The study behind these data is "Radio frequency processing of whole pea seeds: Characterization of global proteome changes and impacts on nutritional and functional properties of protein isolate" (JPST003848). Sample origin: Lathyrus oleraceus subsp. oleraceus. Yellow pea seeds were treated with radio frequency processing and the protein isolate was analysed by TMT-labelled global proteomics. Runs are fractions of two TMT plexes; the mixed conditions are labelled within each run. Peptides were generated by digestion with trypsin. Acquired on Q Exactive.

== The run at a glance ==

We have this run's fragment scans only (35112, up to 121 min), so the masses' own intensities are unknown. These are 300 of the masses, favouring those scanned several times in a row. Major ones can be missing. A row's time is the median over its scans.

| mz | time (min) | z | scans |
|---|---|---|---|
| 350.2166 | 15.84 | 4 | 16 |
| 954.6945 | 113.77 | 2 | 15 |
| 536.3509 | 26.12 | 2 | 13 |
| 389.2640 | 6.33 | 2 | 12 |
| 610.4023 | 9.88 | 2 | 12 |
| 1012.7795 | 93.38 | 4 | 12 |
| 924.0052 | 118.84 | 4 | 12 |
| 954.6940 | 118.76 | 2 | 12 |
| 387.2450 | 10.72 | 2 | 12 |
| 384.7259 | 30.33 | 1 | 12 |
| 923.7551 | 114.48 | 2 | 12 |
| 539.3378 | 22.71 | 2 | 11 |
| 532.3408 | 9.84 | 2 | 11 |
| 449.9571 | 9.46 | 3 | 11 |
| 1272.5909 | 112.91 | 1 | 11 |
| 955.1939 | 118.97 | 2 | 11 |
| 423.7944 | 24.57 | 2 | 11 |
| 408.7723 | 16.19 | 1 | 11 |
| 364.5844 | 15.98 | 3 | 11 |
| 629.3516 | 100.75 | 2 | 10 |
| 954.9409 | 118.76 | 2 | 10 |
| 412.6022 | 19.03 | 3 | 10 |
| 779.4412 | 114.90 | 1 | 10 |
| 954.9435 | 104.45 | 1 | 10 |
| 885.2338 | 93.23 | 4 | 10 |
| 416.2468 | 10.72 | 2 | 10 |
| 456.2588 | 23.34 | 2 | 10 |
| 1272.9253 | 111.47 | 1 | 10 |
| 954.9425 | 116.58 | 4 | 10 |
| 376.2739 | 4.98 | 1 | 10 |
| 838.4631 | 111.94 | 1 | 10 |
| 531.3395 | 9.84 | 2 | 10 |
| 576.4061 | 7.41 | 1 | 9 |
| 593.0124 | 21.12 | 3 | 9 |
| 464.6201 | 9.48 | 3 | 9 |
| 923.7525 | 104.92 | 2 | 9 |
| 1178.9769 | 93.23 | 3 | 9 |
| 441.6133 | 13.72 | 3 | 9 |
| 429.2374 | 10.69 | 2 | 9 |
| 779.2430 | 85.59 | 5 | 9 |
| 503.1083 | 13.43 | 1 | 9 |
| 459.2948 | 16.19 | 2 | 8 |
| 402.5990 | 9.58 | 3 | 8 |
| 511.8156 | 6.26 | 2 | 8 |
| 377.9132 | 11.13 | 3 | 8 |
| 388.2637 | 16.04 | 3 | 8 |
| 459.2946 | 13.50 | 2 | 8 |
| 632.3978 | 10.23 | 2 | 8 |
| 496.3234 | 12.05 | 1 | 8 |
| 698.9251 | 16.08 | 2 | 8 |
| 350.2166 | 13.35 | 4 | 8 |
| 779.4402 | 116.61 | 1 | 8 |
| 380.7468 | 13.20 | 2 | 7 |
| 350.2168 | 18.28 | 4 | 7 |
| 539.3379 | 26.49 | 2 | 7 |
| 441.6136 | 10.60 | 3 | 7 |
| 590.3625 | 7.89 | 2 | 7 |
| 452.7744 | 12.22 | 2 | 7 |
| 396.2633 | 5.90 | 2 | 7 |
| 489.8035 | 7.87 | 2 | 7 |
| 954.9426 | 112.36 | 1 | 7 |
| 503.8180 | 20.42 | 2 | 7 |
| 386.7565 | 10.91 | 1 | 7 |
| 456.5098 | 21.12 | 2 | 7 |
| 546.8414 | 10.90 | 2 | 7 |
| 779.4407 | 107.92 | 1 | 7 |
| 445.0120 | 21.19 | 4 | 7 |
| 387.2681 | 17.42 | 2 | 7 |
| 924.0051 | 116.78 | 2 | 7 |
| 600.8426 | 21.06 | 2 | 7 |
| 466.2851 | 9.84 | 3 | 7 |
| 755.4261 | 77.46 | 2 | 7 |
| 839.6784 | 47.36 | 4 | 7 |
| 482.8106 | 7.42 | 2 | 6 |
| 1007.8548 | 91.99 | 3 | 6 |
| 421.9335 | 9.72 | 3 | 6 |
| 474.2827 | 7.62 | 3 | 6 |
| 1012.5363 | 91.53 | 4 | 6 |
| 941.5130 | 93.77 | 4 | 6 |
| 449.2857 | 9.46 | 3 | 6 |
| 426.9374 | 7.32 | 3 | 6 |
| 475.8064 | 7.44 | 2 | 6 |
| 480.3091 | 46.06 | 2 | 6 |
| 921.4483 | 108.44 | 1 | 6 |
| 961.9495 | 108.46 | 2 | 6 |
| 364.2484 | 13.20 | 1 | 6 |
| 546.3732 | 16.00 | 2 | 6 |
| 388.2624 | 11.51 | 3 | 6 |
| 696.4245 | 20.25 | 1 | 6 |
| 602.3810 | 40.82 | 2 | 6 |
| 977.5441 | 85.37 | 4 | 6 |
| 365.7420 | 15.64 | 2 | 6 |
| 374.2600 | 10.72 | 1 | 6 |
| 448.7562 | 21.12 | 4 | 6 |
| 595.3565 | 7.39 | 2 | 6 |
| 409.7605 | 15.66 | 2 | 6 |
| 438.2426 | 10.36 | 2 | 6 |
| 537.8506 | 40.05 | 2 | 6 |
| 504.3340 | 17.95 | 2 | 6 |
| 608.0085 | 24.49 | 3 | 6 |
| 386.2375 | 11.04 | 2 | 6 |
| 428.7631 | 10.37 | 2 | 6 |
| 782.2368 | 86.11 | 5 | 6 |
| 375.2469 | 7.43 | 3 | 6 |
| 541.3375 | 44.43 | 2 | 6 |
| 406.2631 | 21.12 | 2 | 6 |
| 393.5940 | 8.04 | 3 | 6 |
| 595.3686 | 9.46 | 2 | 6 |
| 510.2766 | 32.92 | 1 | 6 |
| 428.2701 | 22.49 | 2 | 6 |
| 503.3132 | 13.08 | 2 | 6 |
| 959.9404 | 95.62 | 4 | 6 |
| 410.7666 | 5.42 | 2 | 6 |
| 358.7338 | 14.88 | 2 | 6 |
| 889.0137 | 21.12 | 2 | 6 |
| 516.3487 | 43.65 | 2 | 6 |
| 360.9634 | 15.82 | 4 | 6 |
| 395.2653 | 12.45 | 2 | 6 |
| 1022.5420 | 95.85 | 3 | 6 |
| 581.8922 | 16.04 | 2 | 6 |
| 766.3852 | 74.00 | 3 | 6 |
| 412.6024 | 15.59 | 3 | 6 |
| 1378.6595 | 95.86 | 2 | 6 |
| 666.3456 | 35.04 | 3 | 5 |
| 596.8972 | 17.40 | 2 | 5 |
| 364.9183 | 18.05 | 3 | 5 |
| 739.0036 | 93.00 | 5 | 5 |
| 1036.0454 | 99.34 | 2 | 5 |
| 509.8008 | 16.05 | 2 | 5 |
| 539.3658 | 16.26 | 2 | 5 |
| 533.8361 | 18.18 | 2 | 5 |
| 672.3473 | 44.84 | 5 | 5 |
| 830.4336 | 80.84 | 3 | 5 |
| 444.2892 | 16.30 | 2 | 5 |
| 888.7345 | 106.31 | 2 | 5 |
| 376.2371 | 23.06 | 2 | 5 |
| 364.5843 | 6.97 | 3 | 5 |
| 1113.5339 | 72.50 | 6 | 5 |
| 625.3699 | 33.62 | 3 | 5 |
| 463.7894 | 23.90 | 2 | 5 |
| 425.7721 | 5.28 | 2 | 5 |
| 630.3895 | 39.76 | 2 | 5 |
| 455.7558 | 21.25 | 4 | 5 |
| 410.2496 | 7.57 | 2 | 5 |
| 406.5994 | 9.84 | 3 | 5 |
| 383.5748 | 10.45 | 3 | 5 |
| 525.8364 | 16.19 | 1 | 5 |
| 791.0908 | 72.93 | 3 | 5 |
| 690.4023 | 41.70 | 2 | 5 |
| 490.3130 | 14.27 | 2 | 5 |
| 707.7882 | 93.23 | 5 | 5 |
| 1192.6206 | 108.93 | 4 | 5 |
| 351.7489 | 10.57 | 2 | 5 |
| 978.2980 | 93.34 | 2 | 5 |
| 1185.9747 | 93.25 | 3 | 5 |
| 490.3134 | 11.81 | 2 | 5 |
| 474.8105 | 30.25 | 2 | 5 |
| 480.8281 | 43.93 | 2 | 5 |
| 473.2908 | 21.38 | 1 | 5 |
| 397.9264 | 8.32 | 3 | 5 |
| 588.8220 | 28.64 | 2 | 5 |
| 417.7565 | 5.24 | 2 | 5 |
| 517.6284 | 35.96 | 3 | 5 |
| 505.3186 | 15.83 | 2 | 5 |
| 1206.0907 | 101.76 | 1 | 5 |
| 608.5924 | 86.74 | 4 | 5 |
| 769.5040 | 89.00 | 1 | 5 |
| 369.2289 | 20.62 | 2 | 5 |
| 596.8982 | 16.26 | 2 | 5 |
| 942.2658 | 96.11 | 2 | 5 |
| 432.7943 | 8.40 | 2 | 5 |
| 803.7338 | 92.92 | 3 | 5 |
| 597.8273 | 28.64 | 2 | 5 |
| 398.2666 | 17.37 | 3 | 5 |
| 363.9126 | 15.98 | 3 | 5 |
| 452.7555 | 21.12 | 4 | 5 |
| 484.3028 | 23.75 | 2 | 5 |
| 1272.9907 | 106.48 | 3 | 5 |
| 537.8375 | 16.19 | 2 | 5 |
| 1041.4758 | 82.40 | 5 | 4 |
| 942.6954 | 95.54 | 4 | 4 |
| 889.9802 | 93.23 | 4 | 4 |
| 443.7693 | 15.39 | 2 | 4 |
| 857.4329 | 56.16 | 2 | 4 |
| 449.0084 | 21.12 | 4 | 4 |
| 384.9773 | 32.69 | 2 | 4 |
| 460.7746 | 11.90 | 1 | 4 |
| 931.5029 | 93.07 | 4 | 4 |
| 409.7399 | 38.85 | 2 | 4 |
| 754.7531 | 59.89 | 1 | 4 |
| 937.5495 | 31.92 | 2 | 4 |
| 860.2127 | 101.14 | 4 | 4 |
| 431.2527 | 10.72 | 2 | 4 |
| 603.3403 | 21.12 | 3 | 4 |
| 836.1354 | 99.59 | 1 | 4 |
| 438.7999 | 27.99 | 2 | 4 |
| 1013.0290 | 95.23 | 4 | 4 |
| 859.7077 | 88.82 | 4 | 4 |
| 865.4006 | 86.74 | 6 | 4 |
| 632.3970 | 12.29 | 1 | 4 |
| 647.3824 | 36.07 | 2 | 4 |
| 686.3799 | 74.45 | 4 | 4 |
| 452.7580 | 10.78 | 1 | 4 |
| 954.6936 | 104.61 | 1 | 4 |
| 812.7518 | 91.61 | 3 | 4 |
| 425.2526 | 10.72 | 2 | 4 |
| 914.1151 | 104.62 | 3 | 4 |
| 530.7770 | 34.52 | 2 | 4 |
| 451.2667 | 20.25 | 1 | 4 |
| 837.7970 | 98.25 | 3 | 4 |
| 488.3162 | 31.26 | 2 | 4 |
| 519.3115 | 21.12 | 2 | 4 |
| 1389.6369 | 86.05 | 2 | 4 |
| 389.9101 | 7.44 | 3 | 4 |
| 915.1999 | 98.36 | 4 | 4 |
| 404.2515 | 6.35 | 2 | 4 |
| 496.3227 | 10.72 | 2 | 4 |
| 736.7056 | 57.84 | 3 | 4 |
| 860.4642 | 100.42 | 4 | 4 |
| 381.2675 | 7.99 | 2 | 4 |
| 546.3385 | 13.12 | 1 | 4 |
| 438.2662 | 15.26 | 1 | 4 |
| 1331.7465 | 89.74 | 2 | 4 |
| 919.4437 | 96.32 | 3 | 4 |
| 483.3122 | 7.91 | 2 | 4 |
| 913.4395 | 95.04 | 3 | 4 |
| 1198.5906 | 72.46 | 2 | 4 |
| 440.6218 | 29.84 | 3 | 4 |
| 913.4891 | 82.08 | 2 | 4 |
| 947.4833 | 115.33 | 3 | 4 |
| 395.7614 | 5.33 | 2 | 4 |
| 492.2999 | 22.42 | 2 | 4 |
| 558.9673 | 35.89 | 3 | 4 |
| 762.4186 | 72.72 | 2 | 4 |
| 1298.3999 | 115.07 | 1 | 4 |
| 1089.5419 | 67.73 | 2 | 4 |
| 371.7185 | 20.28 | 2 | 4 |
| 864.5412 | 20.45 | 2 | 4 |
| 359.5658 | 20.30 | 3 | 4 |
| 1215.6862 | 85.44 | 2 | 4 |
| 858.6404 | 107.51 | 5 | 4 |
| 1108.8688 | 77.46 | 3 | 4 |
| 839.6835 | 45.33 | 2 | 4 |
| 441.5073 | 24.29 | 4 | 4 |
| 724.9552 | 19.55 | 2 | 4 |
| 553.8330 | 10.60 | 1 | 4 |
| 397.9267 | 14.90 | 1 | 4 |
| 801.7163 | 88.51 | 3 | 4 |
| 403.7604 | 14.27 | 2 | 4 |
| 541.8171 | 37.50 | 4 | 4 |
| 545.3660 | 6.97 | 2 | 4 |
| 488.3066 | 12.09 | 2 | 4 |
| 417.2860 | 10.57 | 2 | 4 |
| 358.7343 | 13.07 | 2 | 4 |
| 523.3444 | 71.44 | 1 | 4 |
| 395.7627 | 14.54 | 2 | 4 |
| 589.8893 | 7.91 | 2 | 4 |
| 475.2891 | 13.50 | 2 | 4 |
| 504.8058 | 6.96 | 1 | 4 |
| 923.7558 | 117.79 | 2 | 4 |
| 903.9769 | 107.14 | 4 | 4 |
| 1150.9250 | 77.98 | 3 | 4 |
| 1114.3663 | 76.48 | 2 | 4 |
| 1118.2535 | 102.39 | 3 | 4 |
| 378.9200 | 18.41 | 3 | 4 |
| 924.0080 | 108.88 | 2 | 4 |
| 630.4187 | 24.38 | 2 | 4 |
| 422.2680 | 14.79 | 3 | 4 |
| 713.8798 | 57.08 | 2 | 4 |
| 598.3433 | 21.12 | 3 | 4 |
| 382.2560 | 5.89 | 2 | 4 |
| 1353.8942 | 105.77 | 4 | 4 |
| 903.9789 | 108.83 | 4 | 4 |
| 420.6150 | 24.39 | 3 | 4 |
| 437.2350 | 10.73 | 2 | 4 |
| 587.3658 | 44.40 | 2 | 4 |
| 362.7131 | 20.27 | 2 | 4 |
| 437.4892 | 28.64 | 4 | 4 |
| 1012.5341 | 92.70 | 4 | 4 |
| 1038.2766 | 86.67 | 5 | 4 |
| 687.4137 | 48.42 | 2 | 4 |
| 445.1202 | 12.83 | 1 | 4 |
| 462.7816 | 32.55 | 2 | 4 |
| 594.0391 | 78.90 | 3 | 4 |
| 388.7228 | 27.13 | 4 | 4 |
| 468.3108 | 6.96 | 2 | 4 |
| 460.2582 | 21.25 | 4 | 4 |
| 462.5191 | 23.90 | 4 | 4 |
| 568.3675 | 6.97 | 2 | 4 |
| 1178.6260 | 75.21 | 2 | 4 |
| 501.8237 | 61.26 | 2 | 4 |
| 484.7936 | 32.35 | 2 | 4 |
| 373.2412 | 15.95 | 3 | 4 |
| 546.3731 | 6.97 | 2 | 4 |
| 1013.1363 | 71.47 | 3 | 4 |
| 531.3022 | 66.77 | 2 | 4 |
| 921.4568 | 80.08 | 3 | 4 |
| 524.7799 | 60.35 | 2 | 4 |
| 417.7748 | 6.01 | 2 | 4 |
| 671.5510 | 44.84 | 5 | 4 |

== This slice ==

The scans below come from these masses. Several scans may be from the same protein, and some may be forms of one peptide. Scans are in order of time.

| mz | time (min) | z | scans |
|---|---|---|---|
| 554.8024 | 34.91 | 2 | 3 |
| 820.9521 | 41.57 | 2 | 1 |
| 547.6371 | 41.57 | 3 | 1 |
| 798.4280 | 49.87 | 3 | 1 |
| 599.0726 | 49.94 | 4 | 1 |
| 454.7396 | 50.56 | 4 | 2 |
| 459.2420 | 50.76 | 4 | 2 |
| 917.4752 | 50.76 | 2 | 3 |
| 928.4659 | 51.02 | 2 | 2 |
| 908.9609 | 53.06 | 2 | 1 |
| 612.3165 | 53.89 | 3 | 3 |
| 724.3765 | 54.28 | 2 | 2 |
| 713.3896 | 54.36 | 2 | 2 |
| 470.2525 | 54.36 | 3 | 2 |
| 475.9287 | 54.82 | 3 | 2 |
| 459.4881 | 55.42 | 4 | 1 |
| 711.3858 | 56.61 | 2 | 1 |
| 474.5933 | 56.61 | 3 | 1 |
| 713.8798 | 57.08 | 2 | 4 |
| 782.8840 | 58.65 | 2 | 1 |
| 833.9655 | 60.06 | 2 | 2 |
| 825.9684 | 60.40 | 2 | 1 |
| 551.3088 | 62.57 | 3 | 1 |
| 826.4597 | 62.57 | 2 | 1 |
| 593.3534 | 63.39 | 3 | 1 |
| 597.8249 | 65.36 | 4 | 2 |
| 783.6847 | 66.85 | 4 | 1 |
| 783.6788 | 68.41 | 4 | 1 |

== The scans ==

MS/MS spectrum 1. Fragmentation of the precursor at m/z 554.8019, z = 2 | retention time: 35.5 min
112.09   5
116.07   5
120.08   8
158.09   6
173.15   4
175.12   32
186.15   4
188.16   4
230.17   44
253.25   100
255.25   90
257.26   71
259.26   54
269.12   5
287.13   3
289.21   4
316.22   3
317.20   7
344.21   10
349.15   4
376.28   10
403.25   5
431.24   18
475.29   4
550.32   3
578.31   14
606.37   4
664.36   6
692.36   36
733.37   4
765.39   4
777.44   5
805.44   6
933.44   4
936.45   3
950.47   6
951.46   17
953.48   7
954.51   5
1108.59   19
Best hit: [TMT6plex]-NSFNLER
How sure: 50%
Next best: [TMT6plex]-NSFNIER (confidence 50%)
I/L variants: identical fragment masses.
Protein: Vicilin (P13918)
Ion assignments for the leading candidate:
112.09  imm(R-NH3)
120.08  imm(F)
158.09  y1-NH3
175.12  y1
230.17  tag ion
287.13  y2-NH3
316.22  a1
344.21  b1
349.15  int. SFN
403.25  a2
431.24  b2
550.32  a3
578.31  b3
664.36  a4
692.36  b4
765.39  y6
777.44  a5
805.44  b5
1108.59  p

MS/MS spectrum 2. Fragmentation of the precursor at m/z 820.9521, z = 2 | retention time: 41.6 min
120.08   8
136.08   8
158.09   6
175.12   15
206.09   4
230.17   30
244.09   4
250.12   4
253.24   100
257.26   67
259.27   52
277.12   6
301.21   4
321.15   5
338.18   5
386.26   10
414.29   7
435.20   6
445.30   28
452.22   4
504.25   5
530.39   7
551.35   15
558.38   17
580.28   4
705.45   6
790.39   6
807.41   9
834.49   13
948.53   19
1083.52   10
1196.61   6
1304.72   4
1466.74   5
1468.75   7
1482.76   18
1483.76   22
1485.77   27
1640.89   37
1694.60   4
Best hit: SK[TMT6plex]IFENLQNYR
How sure: 99%
Protein: Vicilin (P13918)
Ion assignments:
120.08  imm(F)
136.08  imm(Y)
158.09  y1-NH3
175.12  y1
230.17  tag ion
321.15  y2-NH3
338.18  y2
435.20  y3-NH3
445.30  b2
452.22  y3
504.25  int. IFEN
530.39  a3
558.38  b3
580.28  y4
705.45  b4
790.39  y6-NH3
807.41  y6
834.49  b5
948.53  b6
1083.52  y8
1196.61  y9
1640.89  p

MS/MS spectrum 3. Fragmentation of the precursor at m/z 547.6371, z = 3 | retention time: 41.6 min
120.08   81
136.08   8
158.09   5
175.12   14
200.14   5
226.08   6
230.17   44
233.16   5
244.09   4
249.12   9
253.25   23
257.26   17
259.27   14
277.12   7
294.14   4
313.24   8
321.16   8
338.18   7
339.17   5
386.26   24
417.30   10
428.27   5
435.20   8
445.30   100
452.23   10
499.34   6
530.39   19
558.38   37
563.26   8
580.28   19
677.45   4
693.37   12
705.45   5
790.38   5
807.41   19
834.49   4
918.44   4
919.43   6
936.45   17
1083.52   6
The same neutral mass as scan 2, in a different charge state and at about the same time. Shared peaks include that scan's b4, b5, y1, y2, y3, y4, y6 and y8.
Best hit: SK[TMT6plex]IFENLQNYR
How sure: 99%
Protein: Vicilin (P13918)
Ion assignments:
120.08  imm(F)
136.08  imm(Y)
158.09  y1-NH3
175.12  y1
226.08  int. EN-H2O
230.17  tag ion
244.09  int. EN
249.12  int. FE-CO
277.12  int. FE
321.16  y2-NH3
338.18  y2
417.30  a2
428.27  b2-NH3
435.20  y3-NH3
445.30  b2
452.23  y3
530.39  a3
558.38  b3
563.26  y4-NH3
580.28  y4
677.45  a4
693.37  y5
705.45  b4
790.38  y6-NH3
807.41  y6
834.49  b5
918.44  y7-H2O
919.43  y7-NH3
936.45  y7
1083.52  y8

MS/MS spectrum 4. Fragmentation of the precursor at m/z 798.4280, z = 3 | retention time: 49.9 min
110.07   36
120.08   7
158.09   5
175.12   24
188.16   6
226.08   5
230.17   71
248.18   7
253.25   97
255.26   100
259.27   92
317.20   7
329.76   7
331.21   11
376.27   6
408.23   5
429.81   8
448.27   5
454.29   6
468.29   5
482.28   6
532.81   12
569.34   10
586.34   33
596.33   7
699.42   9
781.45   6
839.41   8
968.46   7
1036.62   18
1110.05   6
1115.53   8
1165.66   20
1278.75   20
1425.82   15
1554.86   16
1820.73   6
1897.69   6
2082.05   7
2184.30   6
Best hit: [TMT6plex]-SNK[TMT6plex]FQ[Deamidated]TLFENENGHIR
How sure: 90%
Next best: [TMT6plex]-SN[Deamidated]K[TMT6plex]FQTLFENENGHIR (confidence 10%)
Too few site-determining ions to place the modification firmly.
Protein: Vicilin (P13918)
Ion assignments for the leading candidate:
110.07  imm(H)
120.08  imm(F)
158.09  y1-NH3
175.12  y1
230.17  tag ion
317.20  b1
408.23  y3-NH3
468.29  b4++
482.28  y4
532.81  b5++
596.33  y5
839.41  y7
968.46  y8
1115.53  y9
1165.66  b6
1278.75  b7
1425.82  b8
1554.86  b9

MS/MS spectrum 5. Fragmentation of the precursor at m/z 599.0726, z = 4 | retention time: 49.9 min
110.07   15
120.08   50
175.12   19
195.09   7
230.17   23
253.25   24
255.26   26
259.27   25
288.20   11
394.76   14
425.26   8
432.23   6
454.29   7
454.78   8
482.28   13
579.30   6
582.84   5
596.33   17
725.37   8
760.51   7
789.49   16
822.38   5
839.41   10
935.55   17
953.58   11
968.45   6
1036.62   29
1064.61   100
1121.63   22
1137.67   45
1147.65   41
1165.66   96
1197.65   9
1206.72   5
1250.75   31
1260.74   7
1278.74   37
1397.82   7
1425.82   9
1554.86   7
The same neutral mass as scan 4, in a different charge state and at about the same time. A modification may sit on another residue here, which would move the fragments between the two sites. Recurring here: scan 4's b7, b8, b9, y1, y4, y5, y7 and y8.
Best hit: [TMT6plex]-SN[Deamidated]K[TMT6plex]FQTLFENENGHIR
How sure: 95%
Protein: Vicilin (P13918)
Ion assignments:
110.07  imm(H)
120.08  imm(F)
175.12  y1
195.09  int. GH
230.17  tag ion
288.20  y2
425.26  y3
432.23  b2
482.28  y4
579.30  y5-NH3
596.33  y5
725.37  y6
789.49  b3
822.38  y7-NH3
839.41  y7
968.45  y8
1036.62  a5
1064.61  b5
1137.67  a6
1147.65  b6-H2O
1165.66  b6
1250.75  a7
1260.74  b7-H2O
1278.74  b7
1397.82  a8
1425.82  b8
1554.86  b9

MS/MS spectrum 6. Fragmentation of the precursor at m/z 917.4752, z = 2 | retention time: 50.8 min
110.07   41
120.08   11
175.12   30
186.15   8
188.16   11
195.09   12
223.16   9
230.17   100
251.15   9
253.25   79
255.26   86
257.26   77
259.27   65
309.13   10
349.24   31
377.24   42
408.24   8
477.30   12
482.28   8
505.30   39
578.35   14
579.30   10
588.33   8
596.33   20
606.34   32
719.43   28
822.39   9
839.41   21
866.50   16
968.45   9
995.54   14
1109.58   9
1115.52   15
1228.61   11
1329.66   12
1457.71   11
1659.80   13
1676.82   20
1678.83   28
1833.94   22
Against scan 5, this peptide measures about 559.33 Da lighter. The peaks in common include that scan's y1, y4, y5, y7 and y8. Shifted by that mass: scan 5's b5 to 505.30 (b2 here), b6 to 606.34 (b3 here), b7 to 719.43 (b4 here), b8 to 866.50 (b5 here), b9 to 995.54 (b6 here).
Best hit: [TMT6plex]-FQTLFENENGHIR
How sure: 99%
Protein: Vicilin (P13918)
Ion assignments:
110.07  imm(H)
120.08  imm(F)
175.12  y1
195.09  int. GH
223.16  int. HI-CO
230.17  tag ion
251.15  int. HI
309.13  int. NGH
349.24  a1
377.24  b1
408.24  y3-NH3
477.30  a2
482.28  y4
505.30  b2
578.35  a3
579.30  y5-NH3
588.33  b3-H2O
596.33  y5
606.34  b3
719.43  b4
822.39  y7-NH3
839.41  y7
866.50  b5
968.45  y8
995.54  b6
1109.58  b7
1115.52  y9
1228.61  y10
1329.66  y11
1457.71  y12
1833.94  p

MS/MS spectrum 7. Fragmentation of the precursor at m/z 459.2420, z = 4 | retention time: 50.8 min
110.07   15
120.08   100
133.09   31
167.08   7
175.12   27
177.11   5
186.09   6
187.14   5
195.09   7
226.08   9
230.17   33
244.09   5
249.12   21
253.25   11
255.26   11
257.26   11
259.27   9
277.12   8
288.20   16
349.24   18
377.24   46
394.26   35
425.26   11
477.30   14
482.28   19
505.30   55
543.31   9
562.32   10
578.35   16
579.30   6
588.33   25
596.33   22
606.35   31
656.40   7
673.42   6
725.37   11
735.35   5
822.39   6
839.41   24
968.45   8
Same neutral mass as scan 6, at another charge and at about the same time. Shared peaks include scan 6's b1, b2, b3, y1, y4, y5, y7 and y8.
Best hit: [TMT6plex]-FQTLFENENGHIR
How sure: 99%
Protein: Vicilin (P13918)
Ion assignments:
110.07  imm(H)
120.08  imm(F)
175.12  y1
195.09  int. GH
226.08  int. EN-H2O
230.17  tag ion
244.09  int. EN
249.12  int. FE-CO
277.12  int. FE
288.20  y2
349.24  a1
377.24  b1
425.26  y3
477.30  a2
482.28  y4
505.30  b2
578.35  a3
579.30  y5-NH3
588.33  b3-H2O
596.33  y5
606.35  b3
725.37  y6
822.39  y7-NH3
839.41  y7
968.45  y8

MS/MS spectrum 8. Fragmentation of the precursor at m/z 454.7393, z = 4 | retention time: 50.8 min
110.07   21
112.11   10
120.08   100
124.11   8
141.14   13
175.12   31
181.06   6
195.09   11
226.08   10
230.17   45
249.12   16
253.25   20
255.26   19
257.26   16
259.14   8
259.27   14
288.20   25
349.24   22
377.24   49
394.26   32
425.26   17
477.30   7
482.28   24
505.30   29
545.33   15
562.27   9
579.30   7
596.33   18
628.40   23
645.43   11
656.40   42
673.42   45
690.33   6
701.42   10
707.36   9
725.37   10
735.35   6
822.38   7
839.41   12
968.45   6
Relative to scan 6, the neutral mass is about 18.01 Da lighter. Recurring here: scan 6's b1, b2, y1, y4, y5, y7 and y8. Moved by the same mass: that scan's b4 to 701.42.
Best hit: [TMT6plex]-FQT[Dehydrated]LFENENGHIR
How sure: 85%
Protein: Vicilin (P13918)
Ion assignments:
110.07  imm(H)
120.08  imm(F)
175.12  y1
195.09  int. GH
230.17  tag ion
288.20  y2
349.24  a1
377.24  b1
425.26  y3
477.30  a2
482.28  y4
505.30  b2
579.30  y5-NH3
596.33  y5
673.42  a4
701.42  b4
707.36  y6-H2O
725.37  y6
822.38  y7-NH3
839.41  y7
968.45  y8

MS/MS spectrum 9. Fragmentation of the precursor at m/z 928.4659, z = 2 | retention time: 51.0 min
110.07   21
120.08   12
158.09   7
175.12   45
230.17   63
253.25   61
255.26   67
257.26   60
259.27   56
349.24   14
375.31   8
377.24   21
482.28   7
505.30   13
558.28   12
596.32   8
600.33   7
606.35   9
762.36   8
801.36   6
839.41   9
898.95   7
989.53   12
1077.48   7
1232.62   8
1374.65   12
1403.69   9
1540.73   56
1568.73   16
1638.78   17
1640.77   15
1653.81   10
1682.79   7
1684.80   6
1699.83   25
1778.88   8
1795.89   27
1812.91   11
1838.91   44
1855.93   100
Against scan 7, the neutral mass is about 21.98 Da heavier. Shared peaks include that scan's b1, b2, b3, y1, y4, y5 and y7.
Best hit: [TMT6plex]-FQTLFENENGHIR plus a sodium ion in place of a proton (+21.982 Da), site not determined
How sure: 90%
Protein: Vicilin (P13918)
Ion assignments:
110.07  imm(H)
120.08  imm(F)
158.09  y1-NH3
175.12  y1
230.17  tag ion
349.24  a1
377.24  b1
482.28  y4
505.30  b2
596.32  y5
606.35  b3
839.41  y7
1374.65  b9
1540.73  a11
1568.73  b11
1855.93  p

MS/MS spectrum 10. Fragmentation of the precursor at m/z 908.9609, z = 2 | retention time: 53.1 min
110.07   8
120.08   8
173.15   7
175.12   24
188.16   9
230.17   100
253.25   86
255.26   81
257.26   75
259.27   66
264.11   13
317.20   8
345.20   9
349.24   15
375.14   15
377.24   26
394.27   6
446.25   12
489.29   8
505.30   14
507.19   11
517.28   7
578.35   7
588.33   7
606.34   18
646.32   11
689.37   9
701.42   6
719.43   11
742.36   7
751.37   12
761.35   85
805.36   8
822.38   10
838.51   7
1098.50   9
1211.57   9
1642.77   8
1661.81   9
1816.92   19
Best hit: [TMT6plex]-FQTLFENEN[Ammonia-loss]GHIR
How sure: 35%
Next best: [TMT6plex]-FQTLFEN[Ammonia-loss]ENGHIR (confidence 35%)
Too few site-determining ions to place the modification firmly.
Protein: Vicilin (P13918), if the peptide is right
Ion assignments for the leading candidate:
110.07  imm(H)
120.08  imm(F)
175.12  y1
230.17  tag ion
349.24  a1
377.24  b1
505.30  b2
578.35  a3
588.33  b3-H2O
606.34  b3
701.42  b4-H2O
719.43  b4
805.36  y7-NH3
822.38  y7
1098.50  y9
1211.57  y10
1816.92  p

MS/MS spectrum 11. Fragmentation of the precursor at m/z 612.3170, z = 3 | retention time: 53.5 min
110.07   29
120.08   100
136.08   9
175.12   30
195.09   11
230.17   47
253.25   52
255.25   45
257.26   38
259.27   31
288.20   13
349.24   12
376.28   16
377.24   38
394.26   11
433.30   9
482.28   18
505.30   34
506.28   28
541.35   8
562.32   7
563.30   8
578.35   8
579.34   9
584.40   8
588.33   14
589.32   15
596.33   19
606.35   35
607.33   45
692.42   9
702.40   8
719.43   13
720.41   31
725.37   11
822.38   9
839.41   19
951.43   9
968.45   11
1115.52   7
Best hit: [TMT6plex]-FQTLFENENGHIR via the M+1 peak
How sure: 45%
Next best: [TMT6plex]-FQ[Deamidated]TLFENENGHIR (confidence 40%)
Either deamidation, or the instrument picked a heavier isotope.
Protein: Vicilin (P13918)
Ion assignments for the leading candidate:
110.07  imm(H)
120.08  imm(F)
175.12  y1
195.09  int. GH
230.17  tag ion
288.20  y2
349.24  a1
377.24  b1
482.28  y4
505.30  b2
578.35  a3
588.33  b3-H2O
589.32  b3-NH3
596.33  y5
606.35  b3
702.40  b4-NH3
719.43  b4
725.37  y6
822.38  y7-NH3
839.41  y7
951.43  y8-NH3
968.45  y8
1115.52  y9

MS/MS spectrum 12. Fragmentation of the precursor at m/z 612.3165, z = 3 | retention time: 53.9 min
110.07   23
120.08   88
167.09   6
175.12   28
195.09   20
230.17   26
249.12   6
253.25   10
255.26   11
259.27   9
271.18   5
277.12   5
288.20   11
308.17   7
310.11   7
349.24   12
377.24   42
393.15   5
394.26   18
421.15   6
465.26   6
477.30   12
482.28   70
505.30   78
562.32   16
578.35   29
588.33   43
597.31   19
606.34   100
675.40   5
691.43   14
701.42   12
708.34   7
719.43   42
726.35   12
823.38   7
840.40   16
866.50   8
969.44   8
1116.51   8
Relative to scan 7, the neutral mass is about 0.99 Da heavier. The peaks in common include scan 7's b1, b2, b3, y1, y2 and y4. Shifted by that mass: scan 7's y5 to 597.31, y6 to 726.35, y7 to 840.40, y8 to 969.44.
Best hit: [TMT6plex]-FQTLFENEN[Deamidated]GHIR
How sure: 99%
Protein: Vicilin (P13918)
Ion assignments:
110.07  imm(H)
120.08  imm(F)
167.09  int. GH-CO
175.12  y1
195.09  int. GH
230.17  tag ion
249.12  int. FE-CO
271.18  y2-NH3
277.12  int. FE
288.20  y2
308.17  int. GHI
310.11  int. N[Deamidated]GH
349.24  a1
377.24  b1
465.26  y4-NH3
477.30  a2
482.28  y4
505.30  b2
578.35  a3
588.33  b3-H2O
597.31  y5
606.34  b3
691.43  a4
701.42  b4-H2O
708.34  y6-H2O
719.43  b4
726.35  y6
823.38  y7-NH3
840.40  y7
866.50  b5
969.44  y8
1116.51  y9

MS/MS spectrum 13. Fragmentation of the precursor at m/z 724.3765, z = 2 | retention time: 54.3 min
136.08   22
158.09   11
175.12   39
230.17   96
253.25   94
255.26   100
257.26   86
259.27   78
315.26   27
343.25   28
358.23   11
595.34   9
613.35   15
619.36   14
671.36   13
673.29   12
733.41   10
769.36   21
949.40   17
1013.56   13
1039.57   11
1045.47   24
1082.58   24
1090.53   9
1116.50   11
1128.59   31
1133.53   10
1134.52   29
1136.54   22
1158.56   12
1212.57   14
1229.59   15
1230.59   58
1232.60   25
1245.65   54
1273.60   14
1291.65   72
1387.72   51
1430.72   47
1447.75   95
Best hit: none found

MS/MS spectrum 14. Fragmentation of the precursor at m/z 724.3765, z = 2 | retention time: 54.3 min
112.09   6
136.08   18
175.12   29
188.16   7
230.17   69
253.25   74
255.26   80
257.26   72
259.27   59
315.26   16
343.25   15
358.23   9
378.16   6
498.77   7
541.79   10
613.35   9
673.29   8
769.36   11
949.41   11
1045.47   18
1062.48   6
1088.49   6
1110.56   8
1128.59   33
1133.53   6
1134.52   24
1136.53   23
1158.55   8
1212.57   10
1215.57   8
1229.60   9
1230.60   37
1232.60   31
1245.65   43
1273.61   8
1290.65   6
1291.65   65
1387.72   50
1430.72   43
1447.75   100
Best hit: [TMT6plex]-IFENLQNYR with a sodium ion in place of a proton (+21.982 Da) (unlocalised)
How sure: 20%
Next best: [TMT6plex]-LFENLQNYR with a sodium ion in place of a proton (+21.982 Da) (unlocalised) (confidence 20%)
I/L variants: identical fragment masses.
Protein: Vicilin (P13918) (or a close relative), if the peptide is right
Ion assignments for the leading candidate:
112.09  imm(R-NH3)
136.08  imm(Y)
175.12  y1
230.17  tag ion
315.26  a1
343.25  b1
613.35  a3
1088.49  y8-NH3
1110.56  b7
1447.75  p

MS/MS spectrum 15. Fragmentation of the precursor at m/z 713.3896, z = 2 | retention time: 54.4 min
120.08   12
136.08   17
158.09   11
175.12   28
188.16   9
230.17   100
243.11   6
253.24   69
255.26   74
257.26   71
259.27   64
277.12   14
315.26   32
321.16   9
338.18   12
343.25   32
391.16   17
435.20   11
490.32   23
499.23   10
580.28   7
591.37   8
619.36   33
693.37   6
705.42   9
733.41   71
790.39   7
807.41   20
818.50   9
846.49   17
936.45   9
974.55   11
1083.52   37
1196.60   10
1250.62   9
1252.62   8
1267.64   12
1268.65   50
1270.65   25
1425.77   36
Best hit: [TMT6plex]-IFENLQNYR
How sure: 50%
Next best: [TMT6plex]-LFENLQNYR (confidence 50%)
I/L variants: identical fragment masses.
Protein: Vicilin (P13918) (or a close relative)
Ion assignments for the leading candidate:
120.08  imm(F)
136.08  imm(Y)
158.09  y1-NH3
175.12  y1
230.17  tag ion
243.11  int. QN
277.12  int. FE
315.26  a1
321.16  y2-NH3
338.18  y2
343.25  b1
391.16  int. FEN
435.20  y3-NH3
490.32  b2
580.28  y4
591.37  a3
619.36  b3
693.37  y5
705.42  a4
733.41  b4
790.39  y6-NH3
807.41  y6
818.50  a5
846.49  b5
936.45  y7
974.55  b6
1083.52  y8
1425.77  p

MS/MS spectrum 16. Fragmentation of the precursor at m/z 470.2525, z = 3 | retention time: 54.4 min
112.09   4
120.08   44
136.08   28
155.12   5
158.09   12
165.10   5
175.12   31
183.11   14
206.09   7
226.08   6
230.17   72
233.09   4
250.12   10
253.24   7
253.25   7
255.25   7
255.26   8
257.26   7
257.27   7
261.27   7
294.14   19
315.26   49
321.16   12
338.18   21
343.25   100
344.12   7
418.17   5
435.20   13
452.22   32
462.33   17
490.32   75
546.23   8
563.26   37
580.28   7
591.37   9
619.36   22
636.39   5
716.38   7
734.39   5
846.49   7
Best hit: [TMT6plex]-IFENLQN[Ammonia-loss]YR
How sure: 25%
Next best: [TMT6plex]-IFENLQ[Ammonia-loss]NYR (confidence 20%); [TMT6plex]-LFENLQ[Ammonia-loss]NYR (confidence 20%); [TMT6plex]-IFEN[Ammonia-loss]LQNYR (confidence 10%)
Protein: Vicilin (P13918) (or a close relative), if the peptide is right
Ion assignments for the leading candidate:
112.09  imm(R-NH3)
120.08  imm(F)
136.08  imm(Y)
158.09  y1-NH3
175.12  y1
226.08  int. QN[Ammonia-loss]
230.17  tag ion
315.26  a1
321.16  y2-NH3
338.18  y2
343.25  b1
418.17  y3-NH3
435.20  y3
462.33  a2
490.32  b2
546.23  y4-NH3
563.26  y4
591.37  a3
619.36  b3
716.38  b4-NH3
846.49  b5

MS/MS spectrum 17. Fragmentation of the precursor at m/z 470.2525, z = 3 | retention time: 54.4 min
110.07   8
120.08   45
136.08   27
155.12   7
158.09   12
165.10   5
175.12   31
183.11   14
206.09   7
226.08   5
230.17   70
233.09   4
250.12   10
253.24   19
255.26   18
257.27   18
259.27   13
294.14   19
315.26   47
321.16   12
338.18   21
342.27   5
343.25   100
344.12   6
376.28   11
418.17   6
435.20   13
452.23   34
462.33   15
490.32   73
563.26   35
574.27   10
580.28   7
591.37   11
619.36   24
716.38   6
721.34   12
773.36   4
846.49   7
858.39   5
Compared with scan 3, this peptide measures about 232.15 Da lighter. Shared peaks include scan 3's y1, y2, y3 and y4.
Best hit: [TMT6plex]-IFEN[Ammonia-loss]LQNYR
How sure: 55%
Next best: [TMT6plex]-IFENLQN[Ammonia-loss]YR (confidence 10%)
Too few site-determining ions to place the modification firmly.
Protein: Vicilin (P13918) (or a close relative), if the peptide is right
Ion assignments for the leading candidate:
120.08  imm(F)
136.08  imm(Y)
158.09  y1-NH3
175.12  y1
230.17  tag ion
315.26  a1
321.16  y2-NH3
338.18  y2
343.25  b1
435.20  y3-NH3
452.23  y3
462.33  a2
490.32  b2
563.26  y4-NH3
580.28  y4
591.37  a3
619.36  b3
716.38  b4
773.36  y6-NH3

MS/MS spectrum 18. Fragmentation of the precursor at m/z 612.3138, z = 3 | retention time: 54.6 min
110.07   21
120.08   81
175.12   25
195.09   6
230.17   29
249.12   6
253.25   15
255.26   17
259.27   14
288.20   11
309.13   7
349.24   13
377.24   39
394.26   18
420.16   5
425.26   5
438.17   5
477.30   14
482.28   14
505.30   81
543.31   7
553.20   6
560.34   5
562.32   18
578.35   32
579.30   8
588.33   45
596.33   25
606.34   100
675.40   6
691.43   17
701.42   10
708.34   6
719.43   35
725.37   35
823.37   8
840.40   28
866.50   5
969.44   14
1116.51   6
Same precursor as scan 12. A modification may sit on another residue here, which would move the fragments between the two sites. The peaks in common include scan 12's b4, b5, y1, y2, y4, y7, y8 and y9.
Best hit: [TMT6plex]-FQTLFEN[Deamidated]ENGHIR
How sure: 99%
Protein: Vicilin (P13918)
Ion assignments:
110.07  imm(H)
120.08  imm(F)
175.12  y1
195.09  int. GH
230.17  tag ion
288.20  y2
309.13  int. NGH
349.24  a1
377.24  b1
425.26  y3
438.17  int. ENGH
477.30  a2
482.28  y4
505.30  b2
578.35  a3
579.30  y5-NH3
588.33  b3-H2O
596.33  y5
606.34  b3
691.43  a4
701.42  b4-H2O
708.34  y6-NH3
719.43  b4
725.37  y6
823.37  y7-NH3
840.40  y7
866.50  b5
969.44  y8
1116.51  y9

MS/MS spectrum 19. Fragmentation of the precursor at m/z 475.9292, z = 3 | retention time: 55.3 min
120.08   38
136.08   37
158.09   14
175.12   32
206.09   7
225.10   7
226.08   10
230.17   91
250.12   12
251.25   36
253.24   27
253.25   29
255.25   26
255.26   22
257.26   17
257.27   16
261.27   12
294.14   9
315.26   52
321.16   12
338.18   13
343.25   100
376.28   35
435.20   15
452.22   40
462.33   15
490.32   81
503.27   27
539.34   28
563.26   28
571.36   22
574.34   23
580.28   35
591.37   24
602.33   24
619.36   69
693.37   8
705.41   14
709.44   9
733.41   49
Best hit: [TMT6plex]-IFENLQNYR
How sure: 50%
Next best: [TMT6plex]-LFENLQNYR (confidence 50%)
I/L variants: identical fragment masses.
Protein: Vicilin (P13918) (or a close relative)
Ion assignments for the leading candidate:
120.08  imm(F)
136.08  imm(Y)
158.09  y1-NH3
175.12  y1
230.17  tag ion
315.26  a1
321.16  y2-NH3
338.18  y2
343.25  b1
435.20  y3-NH3
452.22  y3
462.33  a2
490.32  b2
563.26  y4-NH3
580.28  y4
591.37  a3
619.36  b3
693.37  y5
705.41  a4
733.41  b4

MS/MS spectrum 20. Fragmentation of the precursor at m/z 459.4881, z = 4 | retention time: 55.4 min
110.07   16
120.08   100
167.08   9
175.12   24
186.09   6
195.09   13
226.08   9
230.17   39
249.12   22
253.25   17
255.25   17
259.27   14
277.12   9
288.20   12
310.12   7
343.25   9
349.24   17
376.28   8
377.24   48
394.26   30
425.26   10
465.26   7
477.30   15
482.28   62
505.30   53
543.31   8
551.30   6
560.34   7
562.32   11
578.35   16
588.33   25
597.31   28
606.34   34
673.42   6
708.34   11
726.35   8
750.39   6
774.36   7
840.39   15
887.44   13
The same neutral mass as scan 18, in a different charge state. A modification may sit on another residue here, which would move the fragments between the two sites. Recurring here: that scan's b1, b2, b3, y1, y2, y3, y4 and y7.
Best hit: [TMT6plex]-FQTLFENEN[Deamidated]GHIR
How sure: 99%
Protein: Vicilin (P13918)
Ion assignments:
110.07  imm(H)
120.08  imm(F)
175.12  y1
195.09  int. GH
230.17  tag ion
249.12  int. FE-CO
277.12  int. FE
288.20  y2
310.12  int. N[Deamidated]GH
349.24  a1
377.24  b1
425.26  y3
465.26  y4-NH3
477.30  a2
482.28  y4
505.30  b2
578.35  a3
588.33  b3-H2O
597.31  y5
606.34  b3
708.34  y6-H2O
726.35  y6
840.39  y7

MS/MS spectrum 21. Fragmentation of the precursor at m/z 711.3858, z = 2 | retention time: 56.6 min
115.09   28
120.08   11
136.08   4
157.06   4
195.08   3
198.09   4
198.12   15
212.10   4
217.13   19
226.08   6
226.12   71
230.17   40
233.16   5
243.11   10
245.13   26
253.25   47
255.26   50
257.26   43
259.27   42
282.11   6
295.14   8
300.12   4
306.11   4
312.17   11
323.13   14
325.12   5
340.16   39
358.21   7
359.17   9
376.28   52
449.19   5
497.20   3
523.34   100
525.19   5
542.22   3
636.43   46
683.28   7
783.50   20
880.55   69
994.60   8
Best hit: SDPQNPFIFK[TMT6plex]
How sure: 99%
Protein: Vicilin (P13918)
Ion assignments:
120.08  imm(F)
230.17  tag ion
282.11  b3-H2O
300.12  b3
340.16  int. PQN
358.21  int. PFI
359.17  int. NPF
376.28  y1
523.34  y2
525.19  b5-NH3
542.22  b5
636.43  y3
783.50  y4
880.55  y5
994.60  y6

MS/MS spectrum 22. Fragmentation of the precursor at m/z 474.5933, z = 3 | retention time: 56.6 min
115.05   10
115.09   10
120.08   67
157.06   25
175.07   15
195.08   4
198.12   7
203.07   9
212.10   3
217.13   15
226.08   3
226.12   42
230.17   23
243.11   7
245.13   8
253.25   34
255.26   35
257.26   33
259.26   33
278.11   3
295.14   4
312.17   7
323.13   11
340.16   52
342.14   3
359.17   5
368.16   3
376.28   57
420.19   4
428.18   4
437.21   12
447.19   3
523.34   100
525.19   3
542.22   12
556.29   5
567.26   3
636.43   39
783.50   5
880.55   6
Same neutral mass as scan 21, in a different charge state and at about the same time. The peaks in common include scan 21's b5, y1, y2, y3, y4 and y5.
Best hit: SDPQNPFIFK[TMT6plex]
How sure: 99%
Protein: Vicilin (P13918)
Ion assignments:
120.08  imm(F)
175.07  a2
198.12  int. PQ-CO
203.07  b2
212.10  int. NP
217.13  int. PF-CO
226.12  int. PQ
230.17  tag ion
243.11  int. QN
245.13  int. PF
340.16  int. PQN
359.17  int. NPF
376.28  y1
428.18  b4
437.21  int. PQNP
523.34  y2
525.19  b5-NH3
542.22  b5
636.43  y3
783.50  y4
880.55  y5

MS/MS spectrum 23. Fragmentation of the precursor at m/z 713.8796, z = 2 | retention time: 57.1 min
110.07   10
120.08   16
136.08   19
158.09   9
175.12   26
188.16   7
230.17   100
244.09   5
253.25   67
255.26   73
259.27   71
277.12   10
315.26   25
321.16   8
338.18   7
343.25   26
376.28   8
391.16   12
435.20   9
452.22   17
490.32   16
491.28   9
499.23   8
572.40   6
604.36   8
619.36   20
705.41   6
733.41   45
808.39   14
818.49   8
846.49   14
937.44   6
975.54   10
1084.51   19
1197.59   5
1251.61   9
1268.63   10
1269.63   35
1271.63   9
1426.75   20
Best hit: [TMT6plex]-IFENLQ[Deamidated]NYR
How sure: 50%
Next best: [TMT6plex]-LFENLQ[Deamidated]NYR (confidence 50%)
I/L variants: identical fragment masses.
Protein: Vicilin (P13918) (or a close relative)
Ion assignments for the leading candidate:
120.08  imm(F)
136.08  imm(Y)
158.09  y1-NH3
175.12  y1
230.17  tag ion
315.26  a1
321.16  y2-NH3
338.18  y2
343.25  b1
391.16  int. FEN
435.20  y3-NH3
452.22  y3
490.32  b2
619.36  b3
705.41  a4
733.41  b4
808.39  y6
818.49  a5
846.49  b5
937.44  y7
975.54  b6
1084.51  y8
1426.75  p

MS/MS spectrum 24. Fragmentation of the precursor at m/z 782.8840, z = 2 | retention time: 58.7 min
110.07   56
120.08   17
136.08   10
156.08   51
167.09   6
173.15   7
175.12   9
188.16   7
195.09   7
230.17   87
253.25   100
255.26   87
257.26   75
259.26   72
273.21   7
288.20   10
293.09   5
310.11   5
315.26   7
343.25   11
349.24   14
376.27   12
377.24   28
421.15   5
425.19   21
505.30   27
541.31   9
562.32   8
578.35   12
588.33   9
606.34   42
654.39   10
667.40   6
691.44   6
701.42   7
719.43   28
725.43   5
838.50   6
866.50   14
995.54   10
Compared with scan 6, this peptide measures about 269.18 Da lighter. Shared peaks include scan 6's b1, b2, b3, b4, b5 and b6.
Best hit: [TMT6plex]-FQTLFENENGH
How sure: 99%
Protein: Vicilin (P13918)
Ion assignments:
110.07  imm(H)
120.08  imm(F)
156.08  y1
195.09  y2-H2O
230.17  tag ion
310.11  y3-NH3
349.24  a1
377.24  b1
505.30  b2
578.35  a3
588.33  b3-H2O
606.34  b3
691.44  a4
701.42  b4-H2O
719.43  b4
838.50  a5
866.50  b5
995.54  b6

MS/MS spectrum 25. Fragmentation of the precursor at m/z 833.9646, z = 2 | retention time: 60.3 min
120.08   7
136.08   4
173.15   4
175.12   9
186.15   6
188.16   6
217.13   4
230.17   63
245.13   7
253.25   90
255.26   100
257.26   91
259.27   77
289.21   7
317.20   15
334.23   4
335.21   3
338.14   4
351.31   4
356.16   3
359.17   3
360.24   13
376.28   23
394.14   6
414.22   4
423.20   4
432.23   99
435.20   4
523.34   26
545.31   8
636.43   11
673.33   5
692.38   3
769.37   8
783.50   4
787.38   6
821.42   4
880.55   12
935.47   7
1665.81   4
Compared with scan 22, the neutral mass is about 245.16 Da heavier. Recurring here: that scan's y1, y2, y3, y4 and y5. Shifted by that mass: that scan's b4 to 673.33, b5 to 787.38.
Best hit: [TMT6plex]-SDP[Oxidation]QNPFIFK[TMT6plex]
How sure: 75%
Protein: Vicilin (P13918), if the peptide is right
Ion assignments:
120.08  imm(F)
230.17  tag ion
289.21  a1
317.20  b1
356.16  int. P[Oxidation]QN
359.17  int. NPF
376.28  y1
414.22  b2-H2O
432.23  b2
523.34  y2
636.43  y3
673.33  b4
769.37  b5-H2O
783.50  y4
787.38  b5
880.55  y5

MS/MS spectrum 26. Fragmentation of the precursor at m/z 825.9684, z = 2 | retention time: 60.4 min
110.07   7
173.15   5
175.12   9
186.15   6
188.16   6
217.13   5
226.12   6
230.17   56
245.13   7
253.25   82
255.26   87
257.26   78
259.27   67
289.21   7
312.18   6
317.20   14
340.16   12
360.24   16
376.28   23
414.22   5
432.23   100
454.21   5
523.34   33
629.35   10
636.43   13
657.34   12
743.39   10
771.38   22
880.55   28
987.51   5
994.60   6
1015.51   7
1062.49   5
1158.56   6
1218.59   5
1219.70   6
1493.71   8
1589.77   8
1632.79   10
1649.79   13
Relative to scan 22, this peptide measures about 229.16 Da heavier. Recurring here: that scan's y1, y2, y3 and y5. Shifted by that mass: that scan's b2 to 432.23, b4 to 657.34, b5 to 771.38.
Best hit: [TMT6plex]-SDPQNPFIFK[TMT6plex]
How sure: 99%
Protein: Vicilin (P13918)
Ion assignments:
230.17  tag ion
289.21  a1
317.20  b1
340.16  int. PQN
376.28  y1
414.22  b2-H2O
432.23  b2
523.34  y2
629.35  a4
636.43  y3
657.34  b4
743.39  a5
771.38  b5
880.55  y5
987.51  a7
994.60  y6
1015.51  b7
1219.70  y8

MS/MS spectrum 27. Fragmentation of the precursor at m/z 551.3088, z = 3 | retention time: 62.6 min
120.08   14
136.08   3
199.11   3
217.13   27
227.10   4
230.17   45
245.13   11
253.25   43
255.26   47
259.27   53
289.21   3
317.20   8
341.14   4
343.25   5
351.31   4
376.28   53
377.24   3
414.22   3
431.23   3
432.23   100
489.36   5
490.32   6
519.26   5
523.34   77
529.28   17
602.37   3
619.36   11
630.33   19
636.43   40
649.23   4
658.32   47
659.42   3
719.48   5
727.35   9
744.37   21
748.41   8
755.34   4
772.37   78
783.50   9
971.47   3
Compared with scan 26, the neutral mass is about 0.98 Da heavier. Recurring here: that scan's b1, b2, y1, y2 and y3. Moved by the same mass: scan 26's b4 to 658.32, b5 to 772.37.
Best hit: [TMT6plex]-SDPQ[Deamidated]NPFIFK[TMT6plex]
How sure: 95%
Protein: Vicilin (P13918)
Ion assignments:
120.08  imm(F)
199.11  int. PQ[Deamidated]-CO
217.13  int. PF-CO
227.10  int. PQ[Deamidated]
230.17  tag ion
245.13  int. PF
289.21  a1
317.20  b1
341.14  int. PQ[Deamidated]N
376.28  y1
414.22  b2-H2O
432.23  b2
523.34  y2
529.28  b3
630.33  a4
636.43  y3
658.32  b4
744.37  a5
755.34  b5-NH3
772.37  b5
783.50  y4

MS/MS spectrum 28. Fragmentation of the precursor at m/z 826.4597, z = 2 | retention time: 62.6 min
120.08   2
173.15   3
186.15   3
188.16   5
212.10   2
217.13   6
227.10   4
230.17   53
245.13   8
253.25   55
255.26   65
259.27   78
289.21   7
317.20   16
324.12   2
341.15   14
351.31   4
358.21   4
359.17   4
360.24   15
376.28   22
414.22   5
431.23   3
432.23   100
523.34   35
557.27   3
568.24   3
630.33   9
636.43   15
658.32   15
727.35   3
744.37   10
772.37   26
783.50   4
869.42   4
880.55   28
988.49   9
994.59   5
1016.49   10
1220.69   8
The same neutral mass as scan 27, in a different charge state and at about the same time. The peaks in common include scan 27's b1, b2, b4, b5, y1, y2, y3 and y4.
Best hit: [TMT6plex]-SDPQ[Deamidated]NPFIFK[TMT6plex]
How sure: 98%
Protein: Vicilin (P13918)
Ion assignments:
120.08  imm(F)
212.10  int. NP
217.13  int. PF-CO
227.10  int. PQ[Deamidated]
230.17  tag ion
245.13  int. PF
289.21  a1
317.20  b1
341.15  int. PQ[Deamidated]N
358.21  int. PFI
359.17  int. NPF
376.28  y1
414.22  b2-H2O
432.23  b2
523.34  y2
630.33  a4
636.43  y3
658.32  b4
744.37  a5
772.37  b5
783.50  y4
869.42  b6
880.55  y5
988.49  a7
994.59  y6
1016.49  b7
1220.69  y8

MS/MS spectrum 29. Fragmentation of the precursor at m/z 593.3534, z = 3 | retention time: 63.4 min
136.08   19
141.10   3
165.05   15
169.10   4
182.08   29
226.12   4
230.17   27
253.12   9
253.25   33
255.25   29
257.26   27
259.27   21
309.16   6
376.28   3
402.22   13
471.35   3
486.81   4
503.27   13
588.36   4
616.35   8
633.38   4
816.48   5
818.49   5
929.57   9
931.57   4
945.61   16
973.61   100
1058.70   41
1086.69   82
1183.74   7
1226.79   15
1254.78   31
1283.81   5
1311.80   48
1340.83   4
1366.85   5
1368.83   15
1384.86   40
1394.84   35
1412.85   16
Best hit: [TMT6plex]-GDTIK[TMT6plex]LPAGTIAY
How sure: 99%
Protein: Vicilin (P13918)
Ion assignments:
136.08  imm(Y)
141.10  int. PA-CO
169.10  int. PA
182.08  y1
226.12  int. PAG
230.17  tag ion
253.12  y2
402.22  b2
471.35  int. IK[TMT6plex]
503.27  b3
588.36  a4
616.35  b4
945.61  a5
973.61  b5
1058.70  a6
1086.69  b6
1183.74  b7
1226.79  a8
1254.78  b8
1283.81  a9
1311.80  b9
1384.86  a10
1394.84  b10-H2O
1412.85  b10

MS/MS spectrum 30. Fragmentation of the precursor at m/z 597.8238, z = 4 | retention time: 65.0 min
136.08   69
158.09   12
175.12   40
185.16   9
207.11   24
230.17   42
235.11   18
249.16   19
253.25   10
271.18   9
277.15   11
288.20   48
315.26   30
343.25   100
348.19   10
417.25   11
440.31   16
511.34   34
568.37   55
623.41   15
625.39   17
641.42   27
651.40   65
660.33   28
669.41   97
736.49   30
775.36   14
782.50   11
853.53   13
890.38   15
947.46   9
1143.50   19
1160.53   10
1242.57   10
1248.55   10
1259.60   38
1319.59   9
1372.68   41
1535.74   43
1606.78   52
Best hit: [TMT6plex]-LPAGTIAYLVNRDDNEELR
How sure: 99%
Protein: Vicilin (P13918)
Ion assignments:
136.08  imm(Y)
158.09  y1-NH3
175.12  y1
207.11  int. AY-CO
230.17  tag ion
235.11  int. AY
249.16  int. YL-CO
271.18  y2-NH3
277.15  int. YL
288.20  y2
315.26  a1
343.25  b1
348.19  int. IAY
417.25  y3
440.31  b2
511.34  b3
568.37  b4
641.42  a5
651.40  b5-H2O
660.33  y5
669.41  b5
775.36  y6
782.50  b6
853.53  b7
890.38  y7
1143.50  y9-NH3
1160.53  y9
1242.57  y10-NH3
1259.60  y10
1372.68  y11
1535.74  y12
1606.78  y13

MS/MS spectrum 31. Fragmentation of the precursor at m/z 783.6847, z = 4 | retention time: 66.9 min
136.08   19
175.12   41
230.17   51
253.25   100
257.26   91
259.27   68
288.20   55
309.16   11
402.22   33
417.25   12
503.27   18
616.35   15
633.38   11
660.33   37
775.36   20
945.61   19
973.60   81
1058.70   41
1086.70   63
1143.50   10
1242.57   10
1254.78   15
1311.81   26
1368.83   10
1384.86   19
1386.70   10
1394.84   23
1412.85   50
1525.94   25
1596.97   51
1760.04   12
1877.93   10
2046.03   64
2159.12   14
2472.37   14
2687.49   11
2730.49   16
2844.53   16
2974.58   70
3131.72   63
Relative to scan 30, the neutral mass is about 743.44 Da heavier. Shared peaks include scan 30's y1, y2, y3, y5 and y6. Shifted by that mass: scan 30's b1 to 1086.70 (b6 here), b3 to 1254.78 (b8 here), b4 to 1311.81 (b9 here), b5 to 1412.85 (b10 here), b6 to 1525.94 (b11 here).
Best hit: [TMT6plex]-GDTIK[TMT6plex]LPAGTIAYLVNRDDNEELR
How sure: 99%
Protein: Vicilin (P13918)
Ion assignments:
136.08  imm(Y)
175.12  y1
230.17  tag ion
288.20  y2
402.22  b2
417.25  y3
503.27  b3
616.35  b4
660.33  y5
775.36  y6
945.61  a5
973.60  b5
1058.70  a6
1086.70  b6
1143.50  y9-NH3
1242.57  y10-NH3
1254.78  b8
1311.81  b9
1384.86  a10
1394.84  b10-H2O
1412.85  b10
1525.94  b11
1596.97  b12
1760.04  b13
1877.93  y16
2046.03  y18
2159.12  y19
2472.37  b19
2730.49  y22
2844.53  b22
3131.72  p

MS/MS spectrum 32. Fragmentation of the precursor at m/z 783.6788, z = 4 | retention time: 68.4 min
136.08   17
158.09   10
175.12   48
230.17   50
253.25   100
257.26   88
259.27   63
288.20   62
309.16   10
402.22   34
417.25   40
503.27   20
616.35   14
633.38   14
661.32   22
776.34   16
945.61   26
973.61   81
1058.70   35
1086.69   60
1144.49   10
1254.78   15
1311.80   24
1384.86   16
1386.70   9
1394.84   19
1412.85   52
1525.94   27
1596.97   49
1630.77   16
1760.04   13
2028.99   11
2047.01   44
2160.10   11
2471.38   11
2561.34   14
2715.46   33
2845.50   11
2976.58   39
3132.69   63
The same precursor as scan 31, but 2 min later. Shared peaks include scan 31's b9, b10, b11, b12, b13, y1, y2 and y3.
Best hit: [TMT6plex]-GDTIK[TMT6plex]LPAGTIAYLVNRDDNEELR
How sure: 90%
Protein: Vicilin (P13918)
Ion assignments:
136.08  imm(Y)
158.09  y1-NH3
175.12  y1
230.17  tag ion
288.20  y2
402.22  b2
417.25  y3
503.27  b3
616.35  b4
945.61  a5
973.61  b5
1058.70  a6
1086.69  b6
1254.78  b8
1311.80  b9
1384.86  a10
1394.84  b10-H2O
1412.85  b10
1525.94  b11
1596.97  b12
1760.04  b13
2028.99  y18-NH3
2715.46  b21
2845.50  y23

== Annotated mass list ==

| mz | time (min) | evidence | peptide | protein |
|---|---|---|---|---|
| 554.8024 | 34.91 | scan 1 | [TMT6plex]-NSFNLER (I or L uncertain) | Vicilin (P13918) |
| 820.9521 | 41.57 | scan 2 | SK[TMT6plex]IFENLQNYR | Vicilin (P13918) |
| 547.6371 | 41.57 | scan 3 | SK[TMT6plex]IFENLQNYR | Vicilin (P13918) |
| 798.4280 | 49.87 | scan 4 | [TMT6plex]-SNK[TMT6plex]FQ[Deamidated]TLFENENGHIR (site uncertain) | Vicilin (P13918) |
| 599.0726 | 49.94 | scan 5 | [TMT6plex]-SN[Deamidated]K[TMT6plex]FQTLFENENGHIR | Vicilin (P13918) |
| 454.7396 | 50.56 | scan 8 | [TMT6plex]-FQT[Dehydrated]LFENENGHIR | Vicilin (P13918) |
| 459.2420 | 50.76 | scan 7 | [TMT6plex]-FQTLFENENGHIR | Vicilin (P13918) |
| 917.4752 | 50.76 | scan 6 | [TMT6plex]-FQTLFENENGHIR | Vicilin (P13918) |
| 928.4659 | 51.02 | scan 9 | [TMT6plex]-FQTLFENENGHIR plus a sodium ion in place of a proton (+21.982 Da), site not determined | Vicilin (P13918) |
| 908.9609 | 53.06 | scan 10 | [TMT6plex]-FQTLFENEN[Ammonia-loss]GHIR (only a guess) | Vicilin (P13918), if the peptide is right |
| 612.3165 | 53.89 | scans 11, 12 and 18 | [TMT6plex]-FQTLFENEN[Deamidated]GHIR | Vicilin (P13918) |
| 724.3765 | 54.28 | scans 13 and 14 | [TMT6plex]-IFENLQNYR + a sodium ion in place of a proton (+21.982 Da) (site open) (only a guess) | Vicilin (P13918) (or a close relative), if the peptide is right |
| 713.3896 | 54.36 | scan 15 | [TMT6plex]-IFENLQNYR (I or L uncertain) | Vicilin (P13918) (or a close relative) |
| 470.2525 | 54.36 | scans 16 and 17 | [TMT6plex]-IFEN[Ammonia-loss]LQNYR (uncertain) | Vicilin (P13918) (or a close relative), if the peptide is right |
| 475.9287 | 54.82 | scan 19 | [TMT6plex]-IFENLQNYR (I or L uncertain) | Vicilin (P13918) (or a close relative) |
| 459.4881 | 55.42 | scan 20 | [TMT6plex]-FQTLFENEN[Deamidated]GHIR | Vicilin (P13918) |
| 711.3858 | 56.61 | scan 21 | SDPQNPFIFK[TMT6plex] | Vicilin (P13918) |
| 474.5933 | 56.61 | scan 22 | SDPQNPFIFK[TMT6plex] | Vicilin (P13918) |
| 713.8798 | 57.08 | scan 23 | [TMT6plex]-IFENLQ[Deamidated]NYR (I or L uncertain) | Vicilin (P13918) (or a close relative) |
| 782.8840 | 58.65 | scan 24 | [TMT6plex]-FQTLFENENGH | Vicilin (P13918) |
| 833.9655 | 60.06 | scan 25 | [TMT6plex]-SDP[Oxidation]QNPFIFK[TMT6plex] (uncertain) | Vicilin (P13918), if the peptide is right |
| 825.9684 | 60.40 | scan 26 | [TMT6plex]-SDPQNPFIFK[TMT6plex] | Vicilin (P13918) |
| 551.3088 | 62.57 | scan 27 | [TMT6plex]-SDPQ[Deamidated]NPFIFK[TMT6plex] | Vicilin (P13918) |
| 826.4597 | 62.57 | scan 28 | [TMT6plex]-SDPQ[Deamidated]NPFIFK[TMT6plex] | Vicilin (P13918) |
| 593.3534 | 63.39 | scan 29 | [TMT6plex]-GDTIK[TMT6plex]LPAGTIAY | Vicilin (P13918) |
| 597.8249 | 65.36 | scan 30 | [TMT6plex]-LPAGTIAYLVNRDDNEELR | Vicilin (P13918) |
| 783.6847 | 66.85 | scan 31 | [TMT6plex]-GDTIK[TMT6plex]LPAGTIAYLVNRDDNEELR | Vicilin (P13918) |
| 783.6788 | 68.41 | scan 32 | [TMT6plex]-GDTIK[TMT6plex]LPAGTIAYLVNRDDNEELR | Vicilin (P13918) |

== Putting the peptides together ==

- Scans 1, 2, 3, 4, 5, 6, 7, 8, 9, 11, 12, 15, 18, 19, 20, 21, 22, 23, 24, 26, 27, 28, 29, 30, 31 and 32: 10 peptides of Vicilin (P13918). These scans cover residues 30-55, 64-74 and 115-145 of its 459 residues. 1 of the peptides could also come from a close relative. Scans 10, 14, 16, 17 and 25 may belong here too.